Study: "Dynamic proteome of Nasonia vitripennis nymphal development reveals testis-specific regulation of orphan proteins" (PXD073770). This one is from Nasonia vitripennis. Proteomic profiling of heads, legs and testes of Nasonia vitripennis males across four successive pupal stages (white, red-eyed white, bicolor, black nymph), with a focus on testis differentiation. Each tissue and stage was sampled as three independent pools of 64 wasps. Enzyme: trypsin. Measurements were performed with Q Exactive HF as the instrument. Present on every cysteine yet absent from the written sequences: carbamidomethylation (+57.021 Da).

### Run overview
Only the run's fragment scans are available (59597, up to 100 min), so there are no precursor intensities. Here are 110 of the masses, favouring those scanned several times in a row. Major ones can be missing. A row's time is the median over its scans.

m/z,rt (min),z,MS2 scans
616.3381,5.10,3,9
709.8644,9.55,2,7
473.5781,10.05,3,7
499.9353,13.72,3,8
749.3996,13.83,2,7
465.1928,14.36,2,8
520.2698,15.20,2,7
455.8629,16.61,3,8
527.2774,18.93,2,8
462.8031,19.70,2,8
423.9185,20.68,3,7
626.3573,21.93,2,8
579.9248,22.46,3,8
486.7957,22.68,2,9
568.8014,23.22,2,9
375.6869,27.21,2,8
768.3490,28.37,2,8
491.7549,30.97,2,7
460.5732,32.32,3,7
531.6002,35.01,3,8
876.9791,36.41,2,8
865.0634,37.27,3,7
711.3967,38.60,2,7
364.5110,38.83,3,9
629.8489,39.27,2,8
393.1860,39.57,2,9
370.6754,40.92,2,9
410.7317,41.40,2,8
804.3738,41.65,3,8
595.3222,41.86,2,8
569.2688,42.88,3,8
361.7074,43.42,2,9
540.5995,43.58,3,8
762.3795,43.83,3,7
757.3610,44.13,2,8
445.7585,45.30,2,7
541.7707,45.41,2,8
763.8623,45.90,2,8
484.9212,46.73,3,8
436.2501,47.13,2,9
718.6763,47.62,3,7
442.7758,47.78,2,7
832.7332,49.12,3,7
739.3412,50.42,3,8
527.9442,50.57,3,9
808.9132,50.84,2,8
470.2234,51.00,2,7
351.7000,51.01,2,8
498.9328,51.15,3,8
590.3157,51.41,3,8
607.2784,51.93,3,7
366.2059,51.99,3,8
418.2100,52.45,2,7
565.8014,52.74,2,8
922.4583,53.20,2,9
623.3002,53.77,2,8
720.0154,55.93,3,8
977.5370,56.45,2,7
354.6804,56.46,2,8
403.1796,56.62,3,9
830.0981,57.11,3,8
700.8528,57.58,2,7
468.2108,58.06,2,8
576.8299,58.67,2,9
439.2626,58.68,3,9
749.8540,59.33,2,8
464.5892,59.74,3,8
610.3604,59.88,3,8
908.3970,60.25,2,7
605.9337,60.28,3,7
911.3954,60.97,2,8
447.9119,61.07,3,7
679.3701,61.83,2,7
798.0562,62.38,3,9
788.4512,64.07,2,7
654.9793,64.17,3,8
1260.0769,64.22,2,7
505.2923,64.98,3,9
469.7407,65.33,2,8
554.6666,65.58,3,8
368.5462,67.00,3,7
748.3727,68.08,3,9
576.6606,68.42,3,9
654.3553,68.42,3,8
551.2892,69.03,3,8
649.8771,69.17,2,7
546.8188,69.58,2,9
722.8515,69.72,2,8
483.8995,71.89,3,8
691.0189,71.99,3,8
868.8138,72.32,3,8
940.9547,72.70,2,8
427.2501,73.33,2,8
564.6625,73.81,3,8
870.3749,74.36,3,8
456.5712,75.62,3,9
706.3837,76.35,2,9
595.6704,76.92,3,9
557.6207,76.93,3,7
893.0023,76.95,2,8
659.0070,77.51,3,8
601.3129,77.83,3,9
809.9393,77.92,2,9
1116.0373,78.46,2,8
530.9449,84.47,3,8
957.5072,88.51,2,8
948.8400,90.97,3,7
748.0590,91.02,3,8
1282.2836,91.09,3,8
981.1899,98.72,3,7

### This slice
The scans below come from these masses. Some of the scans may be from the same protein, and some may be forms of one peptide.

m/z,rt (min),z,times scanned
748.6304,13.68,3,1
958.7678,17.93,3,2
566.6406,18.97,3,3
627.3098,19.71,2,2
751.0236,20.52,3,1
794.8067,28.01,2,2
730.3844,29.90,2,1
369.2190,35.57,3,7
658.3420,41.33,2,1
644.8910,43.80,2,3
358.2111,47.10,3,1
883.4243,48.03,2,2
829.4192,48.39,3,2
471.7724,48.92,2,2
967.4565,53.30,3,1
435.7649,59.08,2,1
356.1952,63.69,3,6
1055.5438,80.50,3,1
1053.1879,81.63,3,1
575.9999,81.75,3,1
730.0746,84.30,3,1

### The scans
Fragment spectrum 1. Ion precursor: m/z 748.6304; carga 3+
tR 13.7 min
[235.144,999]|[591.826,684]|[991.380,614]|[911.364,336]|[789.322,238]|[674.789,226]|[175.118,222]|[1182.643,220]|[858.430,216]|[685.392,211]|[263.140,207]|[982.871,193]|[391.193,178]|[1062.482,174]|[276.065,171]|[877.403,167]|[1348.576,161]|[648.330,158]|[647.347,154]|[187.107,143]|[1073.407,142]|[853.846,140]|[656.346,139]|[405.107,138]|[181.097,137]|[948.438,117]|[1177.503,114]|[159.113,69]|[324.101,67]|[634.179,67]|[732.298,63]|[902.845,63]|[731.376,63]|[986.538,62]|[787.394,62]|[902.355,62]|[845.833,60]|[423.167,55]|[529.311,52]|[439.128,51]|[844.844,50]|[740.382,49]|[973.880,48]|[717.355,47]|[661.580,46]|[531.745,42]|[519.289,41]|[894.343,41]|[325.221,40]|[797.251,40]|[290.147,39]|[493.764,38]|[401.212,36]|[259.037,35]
Fragment annotation: 175.118 [y1]; 290.147 [y2]; 391.193 [y3]; 519.289 [y4]; 648.330 [y5]; 877.403 [y7]; 948.438 [y8]; 1062.482 [y9]; 531.745 [y9^2+]; 1177.503 [y10]; 1348.576 [y12]; 674.789 [y12^2+]; 732.298 [y13^2+]; 789.322 [y14^2+]; 853.846 [y15^2+]; 911.364 [y16^2+]; 991.380 [y17^2+]; 263.140 [b2]; 423.167 [b3]; 844.844 [y15-H2O^2+]; 902.355 [y16-H2O^2+]; 902.845 [y16-NH3^2+]; 982.871 [y17-NH3^2+]; 235.144 [a2]; 276.065 [internal CD]; 324.101 [internal YC]; 405.107 [internal CDE]; 439.128 [internal YCD]
Peptide: VYCDENDGNDNANDEKTDR 0.99
Further peaks fit a co-eluting peptide: SVEPVKAEEKPER (2+, m/z 749.40): 187.107 [b2]; 401.212 [y3]; 529.311 [y4]; 787.394 [y6]; 858.430 [y7]; 1182.643 [y10]

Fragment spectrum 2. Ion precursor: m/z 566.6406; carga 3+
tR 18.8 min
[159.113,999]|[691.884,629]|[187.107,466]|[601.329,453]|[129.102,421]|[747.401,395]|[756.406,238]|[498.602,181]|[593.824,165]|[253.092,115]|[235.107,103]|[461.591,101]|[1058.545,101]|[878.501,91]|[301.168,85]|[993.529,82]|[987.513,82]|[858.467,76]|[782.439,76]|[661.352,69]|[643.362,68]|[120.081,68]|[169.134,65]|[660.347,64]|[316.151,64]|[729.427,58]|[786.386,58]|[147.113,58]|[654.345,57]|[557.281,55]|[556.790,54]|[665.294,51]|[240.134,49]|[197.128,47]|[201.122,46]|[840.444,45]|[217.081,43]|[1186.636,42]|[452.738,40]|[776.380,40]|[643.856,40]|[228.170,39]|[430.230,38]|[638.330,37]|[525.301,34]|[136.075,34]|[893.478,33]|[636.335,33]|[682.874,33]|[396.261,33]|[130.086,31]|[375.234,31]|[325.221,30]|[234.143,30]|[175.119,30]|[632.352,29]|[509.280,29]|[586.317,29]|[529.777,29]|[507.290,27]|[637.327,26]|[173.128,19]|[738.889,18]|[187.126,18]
Fragment annotation: -
Peptide: unknown

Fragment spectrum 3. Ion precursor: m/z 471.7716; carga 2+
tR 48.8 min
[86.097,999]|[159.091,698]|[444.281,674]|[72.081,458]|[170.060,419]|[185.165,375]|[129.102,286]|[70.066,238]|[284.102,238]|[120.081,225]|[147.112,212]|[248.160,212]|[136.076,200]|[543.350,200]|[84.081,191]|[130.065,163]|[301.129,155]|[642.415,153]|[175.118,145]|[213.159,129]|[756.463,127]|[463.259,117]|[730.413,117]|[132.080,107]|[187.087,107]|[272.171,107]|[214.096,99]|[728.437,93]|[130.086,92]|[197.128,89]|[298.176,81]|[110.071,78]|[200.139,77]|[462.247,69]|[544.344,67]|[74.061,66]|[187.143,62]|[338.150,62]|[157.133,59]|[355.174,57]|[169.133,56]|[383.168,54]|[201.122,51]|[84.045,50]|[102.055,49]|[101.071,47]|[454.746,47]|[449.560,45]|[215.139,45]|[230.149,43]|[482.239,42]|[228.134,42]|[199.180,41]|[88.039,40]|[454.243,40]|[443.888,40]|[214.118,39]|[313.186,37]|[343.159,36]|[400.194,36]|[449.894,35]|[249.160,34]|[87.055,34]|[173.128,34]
Fragment annotation: 147.112 [y1]; 248.160 [y2]; 444.281 [y4]; 543.350 [y5]; 642.415 [y6]; 756.463 [y7]; 301.129 [b2]; 400.194 [b3]; 129.102 [y1-H2O]; 130.086 [y1-NH3]; 230.149 [y2-H2O]; 284.102 [b2-NH3]; 383.168 [b3-NH3]; 482.239 [b4-NH3]; 463.259 [prec-NH3^2+]; 169.133 [internal VP-CO]; 173.128 [internal VT-CO]; 197.128 [internal VP]; 201.122 [internal VT]; 214.118 [internal NV]; 298.176 [internal PVT]; 313.186 [internal NVV]; 70.066 [P immonium]; 72.081 [V immonium]; 74.061 [T immonium]; 84.081 [K-NH3 immonium]; 87.055 [N immonium]; 159.091 [W immonium]
Peptide: WNVVPVTK 0.90

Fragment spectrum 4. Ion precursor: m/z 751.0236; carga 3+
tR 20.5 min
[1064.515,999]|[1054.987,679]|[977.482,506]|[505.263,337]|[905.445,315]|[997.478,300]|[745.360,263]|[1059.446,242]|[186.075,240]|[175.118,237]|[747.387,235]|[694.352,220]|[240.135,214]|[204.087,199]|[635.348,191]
Fragment annotation: 505.263 [y5]; 747.387 [y7]; 977.482 [y9]; 1064.515 [y10]; 997.478 [y18^2+]; 1054.987 [y19^2+]; 1059.446 [b10]; 745.360 [prec-NH3^3+]
Peptide: AADGQEEKTEKSTEEISAAEK 0.90

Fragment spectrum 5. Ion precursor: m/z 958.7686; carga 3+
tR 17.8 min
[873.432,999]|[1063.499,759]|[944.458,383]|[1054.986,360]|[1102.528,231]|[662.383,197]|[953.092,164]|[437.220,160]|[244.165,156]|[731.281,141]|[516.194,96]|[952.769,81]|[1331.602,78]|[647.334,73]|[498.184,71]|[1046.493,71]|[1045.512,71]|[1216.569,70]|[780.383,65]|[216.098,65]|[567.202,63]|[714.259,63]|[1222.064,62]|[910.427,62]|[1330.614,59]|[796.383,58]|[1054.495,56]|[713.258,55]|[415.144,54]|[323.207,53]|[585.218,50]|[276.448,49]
Fragment annotation: 244.165 [y2]; 647.334 [y6]; 873.432 [y8]; 437.220 [y8^2+]; 944.458 [y9]; 1045.512 [y10]; 1102.528 [y11]; 1216.569 [y12]; 1330.614 [y13]; 1063.499 [y20^2+]; 1222.064 [y23^2+]; 216.098 [b2]; 1054.495 [y20-H2O^2+]; 1054.986 [y20-NH3^2+]; 415.144 [b4-NH3]; 516.194 [b5-NH3]; 731.281 [b7-H2O]; 952.769 [prec-H2O^3+]; 953.092 [prec-NH3^3+]; 323.207 [internal PPK]
Peptide: QSSETSEPPKTNEENNGTAPETQSSPK 0.90

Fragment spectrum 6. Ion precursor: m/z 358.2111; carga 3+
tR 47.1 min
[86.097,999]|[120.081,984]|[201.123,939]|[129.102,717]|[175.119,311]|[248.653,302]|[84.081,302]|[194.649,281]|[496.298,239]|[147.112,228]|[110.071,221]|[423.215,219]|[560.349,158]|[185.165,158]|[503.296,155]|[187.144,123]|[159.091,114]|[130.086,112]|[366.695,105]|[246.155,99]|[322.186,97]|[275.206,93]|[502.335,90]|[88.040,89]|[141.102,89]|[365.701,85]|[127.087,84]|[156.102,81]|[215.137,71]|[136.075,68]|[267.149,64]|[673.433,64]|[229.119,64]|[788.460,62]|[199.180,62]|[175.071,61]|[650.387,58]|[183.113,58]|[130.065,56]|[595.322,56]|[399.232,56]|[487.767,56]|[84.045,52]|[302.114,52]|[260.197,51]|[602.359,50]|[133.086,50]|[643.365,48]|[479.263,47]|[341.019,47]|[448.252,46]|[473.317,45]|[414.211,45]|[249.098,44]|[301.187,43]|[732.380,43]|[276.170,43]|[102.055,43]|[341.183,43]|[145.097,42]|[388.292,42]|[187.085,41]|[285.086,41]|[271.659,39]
Fragment annotation: 147.112 [y1]; 275.206 [y2]; 388.292 [y3]; 194.649 [y3^2+]; 650.387 [y5]; 399.232 [y6^2+]; 276.170 [b2]; 129.102 [y1-H2O]; 130.086 [y1-NH3]; 84.081 [K-NH3 immonium]; 86.097 [L/I immonium]; 88.040 [D immonium]; 120.081 [F immonium]
Peptide: FKFFDIKK 0.50; or FKFFDLKK 0.50

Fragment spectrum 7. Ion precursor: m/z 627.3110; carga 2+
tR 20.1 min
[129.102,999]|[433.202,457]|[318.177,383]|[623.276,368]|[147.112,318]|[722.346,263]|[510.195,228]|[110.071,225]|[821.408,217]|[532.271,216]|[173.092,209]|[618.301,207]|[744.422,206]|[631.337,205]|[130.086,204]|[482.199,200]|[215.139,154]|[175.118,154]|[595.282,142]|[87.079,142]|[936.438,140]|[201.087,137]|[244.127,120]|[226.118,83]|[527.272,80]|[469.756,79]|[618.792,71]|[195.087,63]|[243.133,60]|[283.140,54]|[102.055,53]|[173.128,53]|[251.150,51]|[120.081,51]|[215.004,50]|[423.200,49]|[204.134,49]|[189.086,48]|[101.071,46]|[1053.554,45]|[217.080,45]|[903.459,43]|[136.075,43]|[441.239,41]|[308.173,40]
Fragment annotation: -
Peptide: no reliable match

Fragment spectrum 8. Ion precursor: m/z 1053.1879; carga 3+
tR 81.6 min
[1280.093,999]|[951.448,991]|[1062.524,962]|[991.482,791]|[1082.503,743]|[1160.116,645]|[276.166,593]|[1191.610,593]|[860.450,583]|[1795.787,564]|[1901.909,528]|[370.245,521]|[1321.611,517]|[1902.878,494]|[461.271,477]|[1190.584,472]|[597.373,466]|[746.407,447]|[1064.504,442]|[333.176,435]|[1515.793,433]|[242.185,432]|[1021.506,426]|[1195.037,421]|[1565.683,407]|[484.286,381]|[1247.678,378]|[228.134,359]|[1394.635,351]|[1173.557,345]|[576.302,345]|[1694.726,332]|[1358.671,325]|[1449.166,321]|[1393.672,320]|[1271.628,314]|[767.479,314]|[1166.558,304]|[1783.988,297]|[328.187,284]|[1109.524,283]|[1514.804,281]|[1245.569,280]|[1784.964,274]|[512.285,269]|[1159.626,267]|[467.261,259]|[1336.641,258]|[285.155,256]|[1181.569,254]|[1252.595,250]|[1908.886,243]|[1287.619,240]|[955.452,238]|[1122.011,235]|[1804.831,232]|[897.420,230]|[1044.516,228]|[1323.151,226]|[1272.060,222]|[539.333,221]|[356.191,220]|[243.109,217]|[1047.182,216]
Fragment annotation: 333.176 [y3]; 461.271 [y4]; 576.302 [y5]; 746.407 [y7]; 860.450 [y8]; 991.482 [y9]; 1062.524 [y10]; 1190.584 [y11]; 1321.611 [y12]; 1565.683 [y14]; 1694.726 [y15]; 1795.787 [y16]; 1908.886 [y17]; 1195.037 [y21^2+]; 1280.093 [y23^2+]; 1336.641 [y24^2+]; 1393.672 [y25^2+]; 242.185 [b2]; 370.245 [b3]; 484.286 [b4]; 597.373 [b5]; 767.479 [b7]; 1247.678 [b11]; 1044.516 [y10-H2O]; 1173.557 [y11-NH3]; 1449.166 [y26-NH3^2+]; 467.261 [b4-NH3]; 1159.626 [b10-NH3]; 228.134 [internal NI]; 243.109 [internal QN]; 285.155 [internal NIG]; 356.191 [internal QNI]
Peptide: IKQNIGIFDFALTEDEMQAMNGLDKGEK at M+2 0.99

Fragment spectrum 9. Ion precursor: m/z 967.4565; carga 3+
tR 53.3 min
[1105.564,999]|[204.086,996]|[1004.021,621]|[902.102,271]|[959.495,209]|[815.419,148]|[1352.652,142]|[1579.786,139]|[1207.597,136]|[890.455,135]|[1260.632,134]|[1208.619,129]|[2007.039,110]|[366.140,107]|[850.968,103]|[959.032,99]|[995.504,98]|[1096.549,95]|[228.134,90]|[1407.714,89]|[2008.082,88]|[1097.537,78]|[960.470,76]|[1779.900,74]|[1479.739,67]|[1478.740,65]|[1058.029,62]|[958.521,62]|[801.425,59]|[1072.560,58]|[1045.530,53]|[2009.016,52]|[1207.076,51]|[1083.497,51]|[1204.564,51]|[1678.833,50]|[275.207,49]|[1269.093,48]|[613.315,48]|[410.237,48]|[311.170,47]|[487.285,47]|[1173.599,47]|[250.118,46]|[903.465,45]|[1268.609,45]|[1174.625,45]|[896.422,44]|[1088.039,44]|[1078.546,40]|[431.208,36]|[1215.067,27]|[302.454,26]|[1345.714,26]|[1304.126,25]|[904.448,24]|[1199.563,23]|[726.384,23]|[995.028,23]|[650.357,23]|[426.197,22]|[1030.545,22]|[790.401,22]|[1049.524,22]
Fragment annotation: 275.207 [y2]; 487.285 [y4]; 815.419 [y8]; 1072.560 [y11]; 1173.599 [y12]; 1260.632 [y13]; 1407.714 [y14]; 1478.740 [y15]; 1579.786 [y16]; 790.401 [y16^2+]; 1678.833 [y17]; 1779.900 [y18]; 890.455 [y18^2+]; 228.134 [b2]; 311.170 [b3-H2O]; 410.237 [b4-H2O]; 1030.545 [b10-H2O]; 1174.625 [b12-H2O]; 204.086 [ox HexNAc]; 366.140 [ox HexHexNAc]; 1004.021 [Y0^2+]; 1105.564 [Y1^2+]; 2007.039 [Y0]; 426.197 [internal PGSSP]; 1479.739 [y15 M+1]
Peptide: N[+892.3172]ITVTAFSTLGSPGSSPDKK at M+1 0.90

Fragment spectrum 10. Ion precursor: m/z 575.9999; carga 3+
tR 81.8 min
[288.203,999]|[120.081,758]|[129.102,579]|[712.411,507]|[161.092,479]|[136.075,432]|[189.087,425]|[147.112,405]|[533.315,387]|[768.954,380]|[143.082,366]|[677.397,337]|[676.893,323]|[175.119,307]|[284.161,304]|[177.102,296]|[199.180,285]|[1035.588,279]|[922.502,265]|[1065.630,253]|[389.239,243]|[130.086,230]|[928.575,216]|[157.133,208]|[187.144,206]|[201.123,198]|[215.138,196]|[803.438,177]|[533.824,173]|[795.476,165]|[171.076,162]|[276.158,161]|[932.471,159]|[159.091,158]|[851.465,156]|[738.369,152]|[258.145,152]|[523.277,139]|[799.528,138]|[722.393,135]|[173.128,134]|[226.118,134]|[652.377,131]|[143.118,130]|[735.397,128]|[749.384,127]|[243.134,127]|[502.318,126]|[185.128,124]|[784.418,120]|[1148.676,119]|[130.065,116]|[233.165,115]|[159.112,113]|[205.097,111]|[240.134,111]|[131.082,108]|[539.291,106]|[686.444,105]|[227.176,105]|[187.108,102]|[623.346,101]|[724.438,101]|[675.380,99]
Fragment annotation: 147.112 [y1]; 276.158 [y2]; 389.239 [y3]; 502.318 [y4]; 686.444 [y6]; 799.528 [y7]; 928.575 [y8]; 1065.630 [y9]; 533.315 [y9^2+]; 676.893 [y12^2+]; 712.411 [y13^2+]; 768.954 [y14^2+]; 189.087 [b2]; 129.102 [y1-H2O]; 130.086 [y1-NH3]; 258.145 [y2-H2O]; 171.076 [b2-H2O]; 284.161 [b3-H2O]; 161.092 [a2]; 677.397 [y12^2+ M+1]
Peptide: STLASSIHEIAIIIEK at M+1 0.99

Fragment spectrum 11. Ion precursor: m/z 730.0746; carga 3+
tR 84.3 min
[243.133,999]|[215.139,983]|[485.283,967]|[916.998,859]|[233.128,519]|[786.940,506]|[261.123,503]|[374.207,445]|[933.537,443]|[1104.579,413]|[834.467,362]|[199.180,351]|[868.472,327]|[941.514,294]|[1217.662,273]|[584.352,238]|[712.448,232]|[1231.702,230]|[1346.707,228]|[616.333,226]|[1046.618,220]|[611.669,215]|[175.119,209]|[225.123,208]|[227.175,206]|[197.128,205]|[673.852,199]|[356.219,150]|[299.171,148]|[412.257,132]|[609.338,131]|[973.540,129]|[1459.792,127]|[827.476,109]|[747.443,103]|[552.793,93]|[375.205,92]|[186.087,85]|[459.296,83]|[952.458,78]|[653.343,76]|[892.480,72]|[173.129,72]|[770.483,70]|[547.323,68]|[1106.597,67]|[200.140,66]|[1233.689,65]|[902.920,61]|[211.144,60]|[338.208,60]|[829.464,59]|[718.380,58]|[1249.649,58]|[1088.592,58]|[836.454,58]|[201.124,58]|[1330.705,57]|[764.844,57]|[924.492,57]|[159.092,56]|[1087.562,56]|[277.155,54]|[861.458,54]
Fragment annotation: 175.119 [y1]; 485.283 [y4]; 584.352 [y5]; 712.448 [y6]; 827.476 [y7]; 941.514 [y8]; 1104.579 [y9]; 552.793 [y9^2+]; 1217.662 [y10]; 609.338 [y10^2+]; 1346.707 [y11]; 673.852 [y11^2+]; 1459.792 [y12]; 786.940 [y13^2+]; 868.472 [y14^2+]; 916.998 [y15^2+]; 611.669 [y15^3+]; 973.540 [y16^2+]; 243.133 [b2]; 356.219 [b3]; 616.333 [b5]; 924.492 [y8-NH3]; 1087.562 [y9-NH3]; 225.123 [b2-H2O]; 338.208 [b3-H2O]; 892.480 [b15-NH3^2+]; 215.139 [a2]; 197.128 [internal VP]; 211.144 [internal LP]; 233.128 [internal PY-CO]; 261.123 [internal PY]; 277.155 [internal YL]; 374.207 [internal LPY]
Peptide: ELLPYLLELYNDKVPNVR 0.99
Further peaks fit a co-eluting peptide: LIGQIVSSITASLR (2+, m/z 729.44): 227.175 [b2]; 412.257 [b4]; 547.323 [y5]; 834.467 [y8]; 933.537 [y9]; 1046.618 [y10]; 1231.702 [y12]

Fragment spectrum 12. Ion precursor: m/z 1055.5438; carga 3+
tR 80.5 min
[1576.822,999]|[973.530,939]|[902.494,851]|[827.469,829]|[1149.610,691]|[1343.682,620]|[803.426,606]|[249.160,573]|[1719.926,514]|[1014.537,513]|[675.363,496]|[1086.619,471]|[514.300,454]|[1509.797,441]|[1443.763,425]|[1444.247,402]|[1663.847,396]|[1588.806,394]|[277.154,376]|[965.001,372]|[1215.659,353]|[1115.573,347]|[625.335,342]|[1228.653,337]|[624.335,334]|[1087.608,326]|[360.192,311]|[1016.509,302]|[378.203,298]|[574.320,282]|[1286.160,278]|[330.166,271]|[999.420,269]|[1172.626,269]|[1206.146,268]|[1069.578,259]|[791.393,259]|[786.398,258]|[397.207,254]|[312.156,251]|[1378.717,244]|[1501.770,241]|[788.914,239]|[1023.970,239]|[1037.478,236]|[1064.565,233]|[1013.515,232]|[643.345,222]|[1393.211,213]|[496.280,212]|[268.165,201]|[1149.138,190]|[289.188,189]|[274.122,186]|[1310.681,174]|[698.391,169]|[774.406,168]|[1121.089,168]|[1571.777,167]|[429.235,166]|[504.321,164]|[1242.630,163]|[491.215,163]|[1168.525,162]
Fragment annotation: 289.188 [y3]; 574.320 [y6]; 675.363 [y7]; 803.426 [y8]; 902.494 [y9]; 973.530 [y10]; 1086.619 [y11]; 1215.659 [y12]; 1378.717 [y13]; 1576.822 [y15]; 788.914 [y15^2+]; 1663.847 [y16]; 791.393 [b7]; 1016.509 [b9]; 1115.573 [b10]; 1228.653 [b11]; 1501.770 [b13]; 1588.806 [b14]; 786.398 [y8-NH3]; 1571.777 [b14-NH3]; 491.215 [internal PTYE]; 698.391 [internal PYPQVL]
Peptide: VDTSKPYPQVLCLSPTYELAVQTGEVAAK 0.99
Further peaks fit a co-eluting peptide: IYTVDCLGNVVGGRPTIYNNQPPELLMK (3+, m/z 1054.54): 277.154 [b2]; 378.203 [b3]; 504.321 [y4]; 827.469 [y7]; 1069.578 [y9]

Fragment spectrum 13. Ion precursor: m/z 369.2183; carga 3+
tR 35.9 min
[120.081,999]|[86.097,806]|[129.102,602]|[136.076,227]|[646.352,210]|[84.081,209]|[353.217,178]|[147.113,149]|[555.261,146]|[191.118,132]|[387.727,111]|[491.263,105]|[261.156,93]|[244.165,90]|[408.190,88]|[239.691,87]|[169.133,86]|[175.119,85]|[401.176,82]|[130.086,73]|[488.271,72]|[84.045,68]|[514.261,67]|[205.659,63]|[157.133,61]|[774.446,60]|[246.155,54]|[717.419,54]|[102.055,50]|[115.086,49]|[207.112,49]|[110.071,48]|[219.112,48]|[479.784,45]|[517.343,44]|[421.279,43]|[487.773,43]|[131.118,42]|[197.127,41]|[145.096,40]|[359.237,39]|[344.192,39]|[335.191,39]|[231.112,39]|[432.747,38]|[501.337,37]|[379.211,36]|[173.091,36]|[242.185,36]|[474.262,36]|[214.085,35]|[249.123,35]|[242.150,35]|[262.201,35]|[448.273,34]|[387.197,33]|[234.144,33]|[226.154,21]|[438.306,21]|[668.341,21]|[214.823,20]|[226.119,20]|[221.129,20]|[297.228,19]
Fragment annotation: 175.119 [y1]; 246.155 [y2]; 359.237 [y3]; 774.446 [y7]; 387.727 [y7^2+]; 479.784 [y9^2+]; 219.112 [b2]; 646.352 [b6]; 379.211 [y7-NH3^2+]; 191.118 [a2]; 84.045 [E-H2O immonium]; 84.081 [K-NH3 immonium]; 86.097 [L/I immonium]; 102.055 [E immonium]; 120.081 [F immonium]
Peptide: FALKGETLAR 0.90
Further peaks fit a co-eluting peptide: IKPVLFM[+15.9949]NK (3+, m/z 369.22): 147.113 [y1]; 242.185 [b2]; 261.156 [y2]; 408.190 [y3]; 438.306 [b4]; 555.261 [y4]; 668.341 [y5]

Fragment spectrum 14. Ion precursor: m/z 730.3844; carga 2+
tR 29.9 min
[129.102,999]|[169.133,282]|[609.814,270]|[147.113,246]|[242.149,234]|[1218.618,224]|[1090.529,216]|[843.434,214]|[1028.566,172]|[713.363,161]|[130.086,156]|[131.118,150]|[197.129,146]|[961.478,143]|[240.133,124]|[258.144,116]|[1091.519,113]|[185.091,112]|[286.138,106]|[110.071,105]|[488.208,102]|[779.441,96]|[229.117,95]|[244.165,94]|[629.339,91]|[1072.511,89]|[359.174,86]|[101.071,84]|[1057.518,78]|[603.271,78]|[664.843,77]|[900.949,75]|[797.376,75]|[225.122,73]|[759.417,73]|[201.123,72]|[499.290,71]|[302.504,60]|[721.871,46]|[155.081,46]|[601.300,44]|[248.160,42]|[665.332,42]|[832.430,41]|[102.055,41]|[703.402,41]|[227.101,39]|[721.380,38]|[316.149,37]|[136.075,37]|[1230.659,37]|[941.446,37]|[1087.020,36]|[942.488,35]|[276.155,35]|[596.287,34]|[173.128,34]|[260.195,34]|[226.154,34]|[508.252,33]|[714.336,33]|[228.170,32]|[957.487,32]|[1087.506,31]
Fragment annotation: 147.113 [y1]; 260.195 [y2]; 703.402 [y6]; 832.430 [y7]; 961.478 [y8]; 1090.529 [y9]; 1218.618 [y10]; 609.814 [y10^2+]; 242.149 [b2]; 499.290 [b4]; 957.487 [b8]; 129.102 [y1-H2O]; 130.086 [y1-NH3]; 1072.511 [y9-H2O]; 601.300 [y10-NH3^2+]; 664.843 [y11-H2O^2+]; 665.332 [y11-NH3^2+]; 225.122 [b2-NH3]; 721.380 [prec-H2O^2+]; 721.871 [prec-NH3^2+]; 101.071 [Q immonium]; 102.055 [E immonium]
Peptide: LQKEEESLENIK 0.99

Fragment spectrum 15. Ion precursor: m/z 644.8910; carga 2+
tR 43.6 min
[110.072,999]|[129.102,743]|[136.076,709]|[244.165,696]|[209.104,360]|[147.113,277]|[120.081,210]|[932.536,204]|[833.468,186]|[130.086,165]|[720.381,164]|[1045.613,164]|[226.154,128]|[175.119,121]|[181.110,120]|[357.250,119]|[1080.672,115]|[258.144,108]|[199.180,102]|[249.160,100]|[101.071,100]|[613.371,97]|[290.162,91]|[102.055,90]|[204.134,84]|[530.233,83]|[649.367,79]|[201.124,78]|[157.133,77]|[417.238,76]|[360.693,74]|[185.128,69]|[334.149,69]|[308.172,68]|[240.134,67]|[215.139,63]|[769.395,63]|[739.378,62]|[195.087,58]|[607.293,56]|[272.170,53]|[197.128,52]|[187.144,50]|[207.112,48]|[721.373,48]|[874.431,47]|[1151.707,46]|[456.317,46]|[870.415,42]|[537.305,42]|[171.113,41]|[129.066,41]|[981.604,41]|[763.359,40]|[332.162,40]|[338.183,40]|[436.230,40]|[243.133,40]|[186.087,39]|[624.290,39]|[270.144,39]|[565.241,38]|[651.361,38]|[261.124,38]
Fragment annotation: 147.113 [y1]; 244.165 [y2]; 357.250 [y3]; 456.317 [y4]; 981.604 [y9]; 1080.672 [y10]; 1151.707 [y11]; 209.104 [b2]; 308.172 [b3]; 436.230 [b4]; 607.293 [b6]; 720.381 [b7]; 360.693 [b7^2+]; 833.468 [b8]; 417.238 [b8^2+]; 932.536 [b9]; 1045.613 [b10]; 129.102 [y1-H2O]; 130.086 [y1-NH3]; 226.154 [y2-H2O]; 290.162 [b3-H2O]; 181.110 [a2]; 171.113 [internal AV]; 101.071 [Q immonium]; 110.072 [H immonium]
Peptide: HAVQNGIIVLPK 0.99

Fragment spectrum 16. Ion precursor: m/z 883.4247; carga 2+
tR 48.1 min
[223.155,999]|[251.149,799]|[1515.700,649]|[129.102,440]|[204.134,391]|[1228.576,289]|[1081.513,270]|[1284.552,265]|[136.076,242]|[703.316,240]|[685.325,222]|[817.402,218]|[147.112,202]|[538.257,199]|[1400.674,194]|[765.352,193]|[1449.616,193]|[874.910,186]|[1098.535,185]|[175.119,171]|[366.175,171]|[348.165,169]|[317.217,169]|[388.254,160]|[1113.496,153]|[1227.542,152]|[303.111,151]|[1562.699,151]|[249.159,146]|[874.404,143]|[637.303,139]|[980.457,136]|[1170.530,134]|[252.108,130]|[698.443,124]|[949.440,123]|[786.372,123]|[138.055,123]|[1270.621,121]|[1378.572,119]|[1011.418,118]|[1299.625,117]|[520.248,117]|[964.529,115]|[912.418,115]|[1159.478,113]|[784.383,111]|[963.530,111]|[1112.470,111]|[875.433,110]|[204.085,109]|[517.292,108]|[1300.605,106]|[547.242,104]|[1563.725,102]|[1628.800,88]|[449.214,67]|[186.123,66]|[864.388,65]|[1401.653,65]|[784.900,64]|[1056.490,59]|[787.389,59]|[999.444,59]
Fragment annotation: 147.112 [y1]; 204.134 [y2]; 317.217 [y3]; 388.254 [y4]; 517.292 [y5]; 817.402 [y8]; 980.457 [y9]; 1081.513 [y10]; 1228.576 [y11]; 1299.625 [y12]; 1400.674 [y13]; 1515.700 [y14]; 1628.800 [y15]; 251.149 [b2]; 366.175 [b3]; 538.257 [b5]; 685.325 [b6]; 786.372 [b7]; 949.440 [b8]; 1378.572 [b12]; 1449.616 [b13]; 1562.699 [b14]; 129.102 [y1-H2O]; 186.123 [y2-H2O]; 348.165 [b3-H2O]; 449.214 [b4-H2O]; 520.248 [b5-H2O]; 223.155 [a2]; 874.404 [prec-H2O^2+]; 874.910 [prec-NH3^2+]; 136.076 [Y immonium]
Peptide: HIDTAFTYGNEEAIGK 0.99

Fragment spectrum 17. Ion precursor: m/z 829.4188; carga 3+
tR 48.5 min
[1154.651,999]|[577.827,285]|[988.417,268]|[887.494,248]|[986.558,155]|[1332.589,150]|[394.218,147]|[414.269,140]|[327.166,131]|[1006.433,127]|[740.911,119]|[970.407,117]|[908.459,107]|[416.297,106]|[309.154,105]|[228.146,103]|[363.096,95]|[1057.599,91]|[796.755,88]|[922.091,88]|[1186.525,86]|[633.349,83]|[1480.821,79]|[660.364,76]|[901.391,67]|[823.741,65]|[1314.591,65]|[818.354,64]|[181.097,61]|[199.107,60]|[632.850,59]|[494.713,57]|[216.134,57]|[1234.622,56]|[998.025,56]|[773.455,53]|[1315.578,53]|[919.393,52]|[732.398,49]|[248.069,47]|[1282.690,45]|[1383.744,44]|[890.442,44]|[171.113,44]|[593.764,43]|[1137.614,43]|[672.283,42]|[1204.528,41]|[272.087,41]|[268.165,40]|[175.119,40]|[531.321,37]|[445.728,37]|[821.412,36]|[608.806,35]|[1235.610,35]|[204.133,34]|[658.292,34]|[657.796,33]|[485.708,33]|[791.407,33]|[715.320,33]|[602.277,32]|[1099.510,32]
Fragment annotation: -
Peptide: no peptide assigned

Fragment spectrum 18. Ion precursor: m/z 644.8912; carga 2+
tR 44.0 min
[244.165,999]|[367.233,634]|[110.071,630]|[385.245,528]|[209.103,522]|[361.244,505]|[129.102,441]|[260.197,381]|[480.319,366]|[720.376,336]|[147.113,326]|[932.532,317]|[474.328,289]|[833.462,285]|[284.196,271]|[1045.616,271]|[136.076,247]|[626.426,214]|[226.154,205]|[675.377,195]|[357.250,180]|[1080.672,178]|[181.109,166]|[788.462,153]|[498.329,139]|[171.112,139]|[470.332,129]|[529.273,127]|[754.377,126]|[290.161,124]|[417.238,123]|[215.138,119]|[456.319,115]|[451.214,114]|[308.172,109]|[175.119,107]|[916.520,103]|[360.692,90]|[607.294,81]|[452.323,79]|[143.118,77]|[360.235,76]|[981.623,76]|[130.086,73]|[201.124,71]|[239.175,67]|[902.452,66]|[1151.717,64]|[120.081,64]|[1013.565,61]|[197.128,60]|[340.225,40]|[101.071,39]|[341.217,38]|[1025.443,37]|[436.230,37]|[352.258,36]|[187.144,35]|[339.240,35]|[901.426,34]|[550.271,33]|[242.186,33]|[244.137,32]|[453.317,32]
Same precursor as scan 15 and at about the same time. Shared peaks include that scan's b9, b10, y1, y2, y3, y4, y10 and y11.
Fragment annotation: 147.113 [y1]; 244.165 [y2]; 357.250 [y3]; 456.319 [y4]; 1080.672 [y10]; 1151.717 [y11]; 209.103 [b2]; 308.172 [b3]; 436.230 [b4]; 550.271 [b5]; 607.294 [b6]; 720.376 [b7]; 360.692 [b7^2+]; 833.462 [b8]; 417.238 [b8^2+]; 932.532 [b9]; 1045.616 [b10]; 129.102 [y1-H2O]; 130.086 [y1-NH3]; 226.154 [y2-H2O]; 339.240 [y3-H2O]; 340.225 [y3-NH3]; 290.161 [b3-H2O]; 181.109 [a2]; 143.118 [internal AV-CO]; 171.112 [internal AV]; 284.196 [internal GII]; 101.071 [Q immonium]; 110.071 [H immonium]
Peptide: HAVQNGIIVLPK 0.99

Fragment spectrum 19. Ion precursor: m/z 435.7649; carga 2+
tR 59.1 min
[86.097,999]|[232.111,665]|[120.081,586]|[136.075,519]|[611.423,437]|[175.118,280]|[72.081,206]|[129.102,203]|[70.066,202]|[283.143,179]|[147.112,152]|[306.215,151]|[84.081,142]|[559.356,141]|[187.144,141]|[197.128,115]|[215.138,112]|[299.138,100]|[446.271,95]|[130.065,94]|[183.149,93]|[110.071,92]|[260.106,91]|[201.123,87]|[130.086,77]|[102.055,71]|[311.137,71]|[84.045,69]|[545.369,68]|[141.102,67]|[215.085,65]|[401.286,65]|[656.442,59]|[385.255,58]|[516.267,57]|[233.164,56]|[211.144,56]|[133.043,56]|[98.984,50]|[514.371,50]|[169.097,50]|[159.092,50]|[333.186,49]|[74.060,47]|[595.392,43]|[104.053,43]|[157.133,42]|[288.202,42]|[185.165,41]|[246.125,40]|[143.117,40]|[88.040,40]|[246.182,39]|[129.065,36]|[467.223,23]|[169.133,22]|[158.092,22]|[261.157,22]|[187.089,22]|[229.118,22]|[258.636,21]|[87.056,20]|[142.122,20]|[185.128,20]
Fragment annotation: 175.118 [y1]; 288.202 [y2]; 401.286 [y3]; 514.371 [y4]; 611.423 [y5]; 306.215 [y5^2+]; 260.106 [b2]; 158.092 [y1-NH3]; 133.043 [a1]; 232.111 [a2]; 169.133 [internal VP-CO]; 183.149 [internal PL-CO]; 197.128 [internal VP]; 211.144 [internal PL]; 70.066 [P immonium]; 72.081 [V immonium]; 86.097 [L/I immonium]
Peptide: CVPLLLR 0.98

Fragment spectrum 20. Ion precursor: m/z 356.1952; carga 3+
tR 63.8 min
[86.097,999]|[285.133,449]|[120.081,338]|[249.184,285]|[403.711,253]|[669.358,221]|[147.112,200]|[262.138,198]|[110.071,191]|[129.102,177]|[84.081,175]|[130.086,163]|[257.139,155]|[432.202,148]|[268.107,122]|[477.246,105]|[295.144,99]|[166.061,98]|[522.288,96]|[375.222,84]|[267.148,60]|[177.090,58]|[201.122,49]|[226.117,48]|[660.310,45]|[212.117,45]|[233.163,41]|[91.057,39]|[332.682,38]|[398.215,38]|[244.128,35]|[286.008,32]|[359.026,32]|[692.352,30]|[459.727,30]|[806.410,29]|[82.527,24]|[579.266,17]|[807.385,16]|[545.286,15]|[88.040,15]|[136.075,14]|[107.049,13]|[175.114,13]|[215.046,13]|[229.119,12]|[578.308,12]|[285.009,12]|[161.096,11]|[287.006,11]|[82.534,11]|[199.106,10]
Fragment annotation: 147.112 [y1]; 262.138 [y2]; 375.222 [y3]; 522.288 [y4]; 669.358 [y5]; 806.410 [y6]; 403.711 [y6^2+]; 477.246 [y7^2+]; 398.215 [b3]; 545.286 [b4]; 692.352 [b5]; 129.102 [y1-H2O]; 130.086 [y1-NH3]; 244.128 [y2-H2O]; 233.163 [a2]; 201.122 [internal ID-CO]; 229.119 [internal ID]; 257.139 [internal FH-CO]; 267.148 [internal FF-CO]; 285.133 [internal FH]; 295.144 [internal FF]; 432.202 [internal FHF]; 579.266 [internal FHFF]; 84.081 [K-NH3 immonium]; 86.097 [L/I immonium]; 88.040 [D immonium]; 110.071 [H immonium]; 120.081 [F immonium]
Peptide: IFHFFIDK 0.99

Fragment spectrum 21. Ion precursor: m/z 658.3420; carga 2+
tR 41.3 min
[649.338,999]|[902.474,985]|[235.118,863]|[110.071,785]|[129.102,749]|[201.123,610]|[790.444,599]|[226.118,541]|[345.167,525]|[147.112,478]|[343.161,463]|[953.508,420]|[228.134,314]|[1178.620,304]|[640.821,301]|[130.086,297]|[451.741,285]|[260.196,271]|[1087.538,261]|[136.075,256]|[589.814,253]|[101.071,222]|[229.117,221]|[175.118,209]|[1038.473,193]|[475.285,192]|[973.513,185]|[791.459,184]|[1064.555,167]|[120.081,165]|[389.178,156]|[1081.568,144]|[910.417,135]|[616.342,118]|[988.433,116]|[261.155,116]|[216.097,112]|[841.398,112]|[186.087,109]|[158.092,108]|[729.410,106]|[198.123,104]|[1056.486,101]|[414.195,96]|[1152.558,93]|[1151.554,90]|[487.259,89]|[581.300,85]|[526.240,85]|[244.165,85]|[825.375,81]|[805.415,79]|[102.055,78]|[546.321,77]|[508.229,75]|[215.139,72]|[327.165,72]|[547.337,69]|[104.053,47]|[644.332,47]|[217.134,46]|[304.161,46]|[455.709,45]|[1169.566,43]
Fragment annotation: 147.112 [y1]; 260.196 [y2]; 475.285 [y4]; 546.321 [y5]; 790.444 [y7]; 953.508 [y8]; 1081.568 [y9]; 1178.620 [y10]; 589.814 [y10^2+]; 235.118 [b2]; 526.240 [b4]; 841.398 [b7]; 1056.486 [b9]; 1169.566 [b10]; 129.102 [y1-H2O]; 130.086 [y1-NH3]; 581.300 [y10-NH3^2+]; 345.167 [b3-H2O]; 508.229 [b4-H2O]; 910.417 [b8-H2O]; 455.709 [b8-H2O^2+]; 1038.473 [b9-H2O]; 1151.554 [b10-H2O]; 649.338 [prec-H2O^2+]; 198.123 [internal PQ-CO]; 216.097 [internal SQ]; 226.118 [internal PQ]; 101.071 [Q immonium]; 110.071 [H immonium]; 120.081 [F immonium]; 136.075 [Y immonium]; 1152.558 [b10-H2O M+1]
Peptide: HPQYPFASQLK 0.99

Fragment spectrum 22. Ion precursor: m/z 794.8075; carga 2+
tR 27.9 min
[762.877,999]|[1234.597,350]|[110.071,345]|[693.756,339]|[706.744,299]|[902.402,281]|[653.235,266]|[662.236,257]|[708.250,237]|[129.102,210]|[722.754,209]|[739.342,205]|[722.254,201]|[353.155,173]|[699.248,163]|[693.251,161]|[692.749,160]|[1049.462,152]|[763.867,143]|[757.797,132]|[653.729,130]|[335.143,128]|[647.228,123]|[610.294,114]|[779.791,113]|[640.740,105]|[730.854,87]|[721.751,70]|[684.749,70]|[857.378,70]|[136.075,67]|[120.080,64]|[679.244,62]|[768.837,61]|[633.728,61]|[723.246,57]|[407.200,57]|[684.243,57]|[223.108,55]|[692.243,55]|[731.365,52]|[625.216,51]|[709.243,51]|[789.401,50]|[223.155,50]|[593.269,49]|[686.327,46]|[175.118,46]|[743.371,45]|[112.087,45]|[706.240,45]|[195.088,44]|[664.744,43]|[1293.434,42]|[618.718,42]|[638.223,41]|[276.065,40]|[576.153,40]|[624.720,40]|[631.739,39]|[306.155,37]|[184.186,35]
Fragment annotation: -
Peptide: unassigned

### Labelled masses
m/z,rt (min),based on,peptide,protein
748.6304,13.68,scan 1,VYCDENDGNDNANDEKTDR,Serine/threonine-protein phosphatase 4 regulatory subunit 1 (A0A7M7G4L5)
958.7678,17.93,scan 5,QSSETSEPPKTNEENNGTAPETQSSPK,RNA helicase (A0A7M7H5A1)
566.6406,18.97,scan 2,unknown,-
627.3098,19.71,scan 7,unknown,-
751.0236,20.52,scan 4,AADGQEEKTEKSTEEISAAEK,RNA helicase (A0A7M7H5A1)
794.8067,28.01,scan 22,unknown,-
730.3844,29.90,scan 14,LQKEEESLENIK,RNA helicase (A0A7M7H5A1)
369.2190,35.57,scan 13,FALKGETLAR,RNA helicase (A0A7M7H5A1)
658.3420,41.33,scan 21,HPQYPFASQLK,NADP-dependent oxidoreductase domain-containing protein (A0A7M7GCF8)
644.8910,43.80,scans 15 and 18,HAVQNGIIVLPK,NADP-dependent oxidoreductase domain-containing protein (A0A7M7GCF8)
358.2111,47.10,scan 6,FKFFDIKK (I or L uncertain),RNA helicase (A0A7M7H5A1)
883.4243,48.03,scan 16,HIDTAFTYGNEEAIGK,NADP-dependent oxidoreductase domain-containing protein (A0A7M7GCF8)
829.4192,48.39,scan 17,unknown,-
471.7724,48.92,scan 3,WNVVPVTK,Serine/threonine-protein phosphatase 4 regulatory subunit 1 (A0A7M7G4L5)
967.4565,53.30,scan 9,N[+892.3172]ITVTAFSTLGSPGSSPDKK at M+1,NADP-dependent oxidoreductase domain-containing protein (A0A7M7GCF8)
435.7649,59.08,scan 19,CVPLLLR,Serine/threonine-protein phosphatase 4 regulatory subunit 1 (A0A7M7G4L5)
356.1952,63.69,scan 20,IFHFFIDK,NADP-dependent oxidoreductase domain-containing protein (A0A7M7GCF8)
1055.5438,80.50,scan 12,VDTSKPYPQVLCLSPTYELAVQTGEVAAK,RNA helicase (A0A7M7H5A1)
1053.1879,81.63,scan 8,IKQNIGIFDFALTEDEMQAMNGLDKGEK at M+2,NADP-dependent oxidoreductase domain-containing protein (A0A7M7GCF8)
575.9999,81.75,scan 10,STLASSIHEIAIIIEK at M+1,Serine/threonine-protein phosphatase 4 regulatory subunit 1 (A0A7M7G4L5)
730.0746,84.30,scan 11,ELLPYLLELYNDKVPNVR,Serine/threonine-protein phosphatase 4 regulatory subunit 1 (A0A7M7G4L5)

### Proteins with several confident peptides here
- Scans 1, 3, 10, 11 and 19: 5 peptides of Serine/threonine-protein phosphatase 4 regulatory subunit 1 (100120252, A0A7M7G4L5). These scans cover residues 280-286, 349-356, 452-470, 654-669 and 840-857 of its 911 residues.
- Scans 4, 5, 6, 12, 13 and 14: 6 peptides of RNA helicase (100113886, A0A7M7H5A1). These scans cover residues 21-68, 165-193, 205-214, 237-244 and 306-317 of its 488 residues.
- Scans 8, 9, 15, 16, 18, 20 and 21: 6 peptides of NADP-dependent oxidoreductase domain-containing protein (100114086, A0A7M7GCF8). These scans cover residues 65-80, 227-246, 280-291, 298-325, 328-335 and 340-350 of its 356 residues.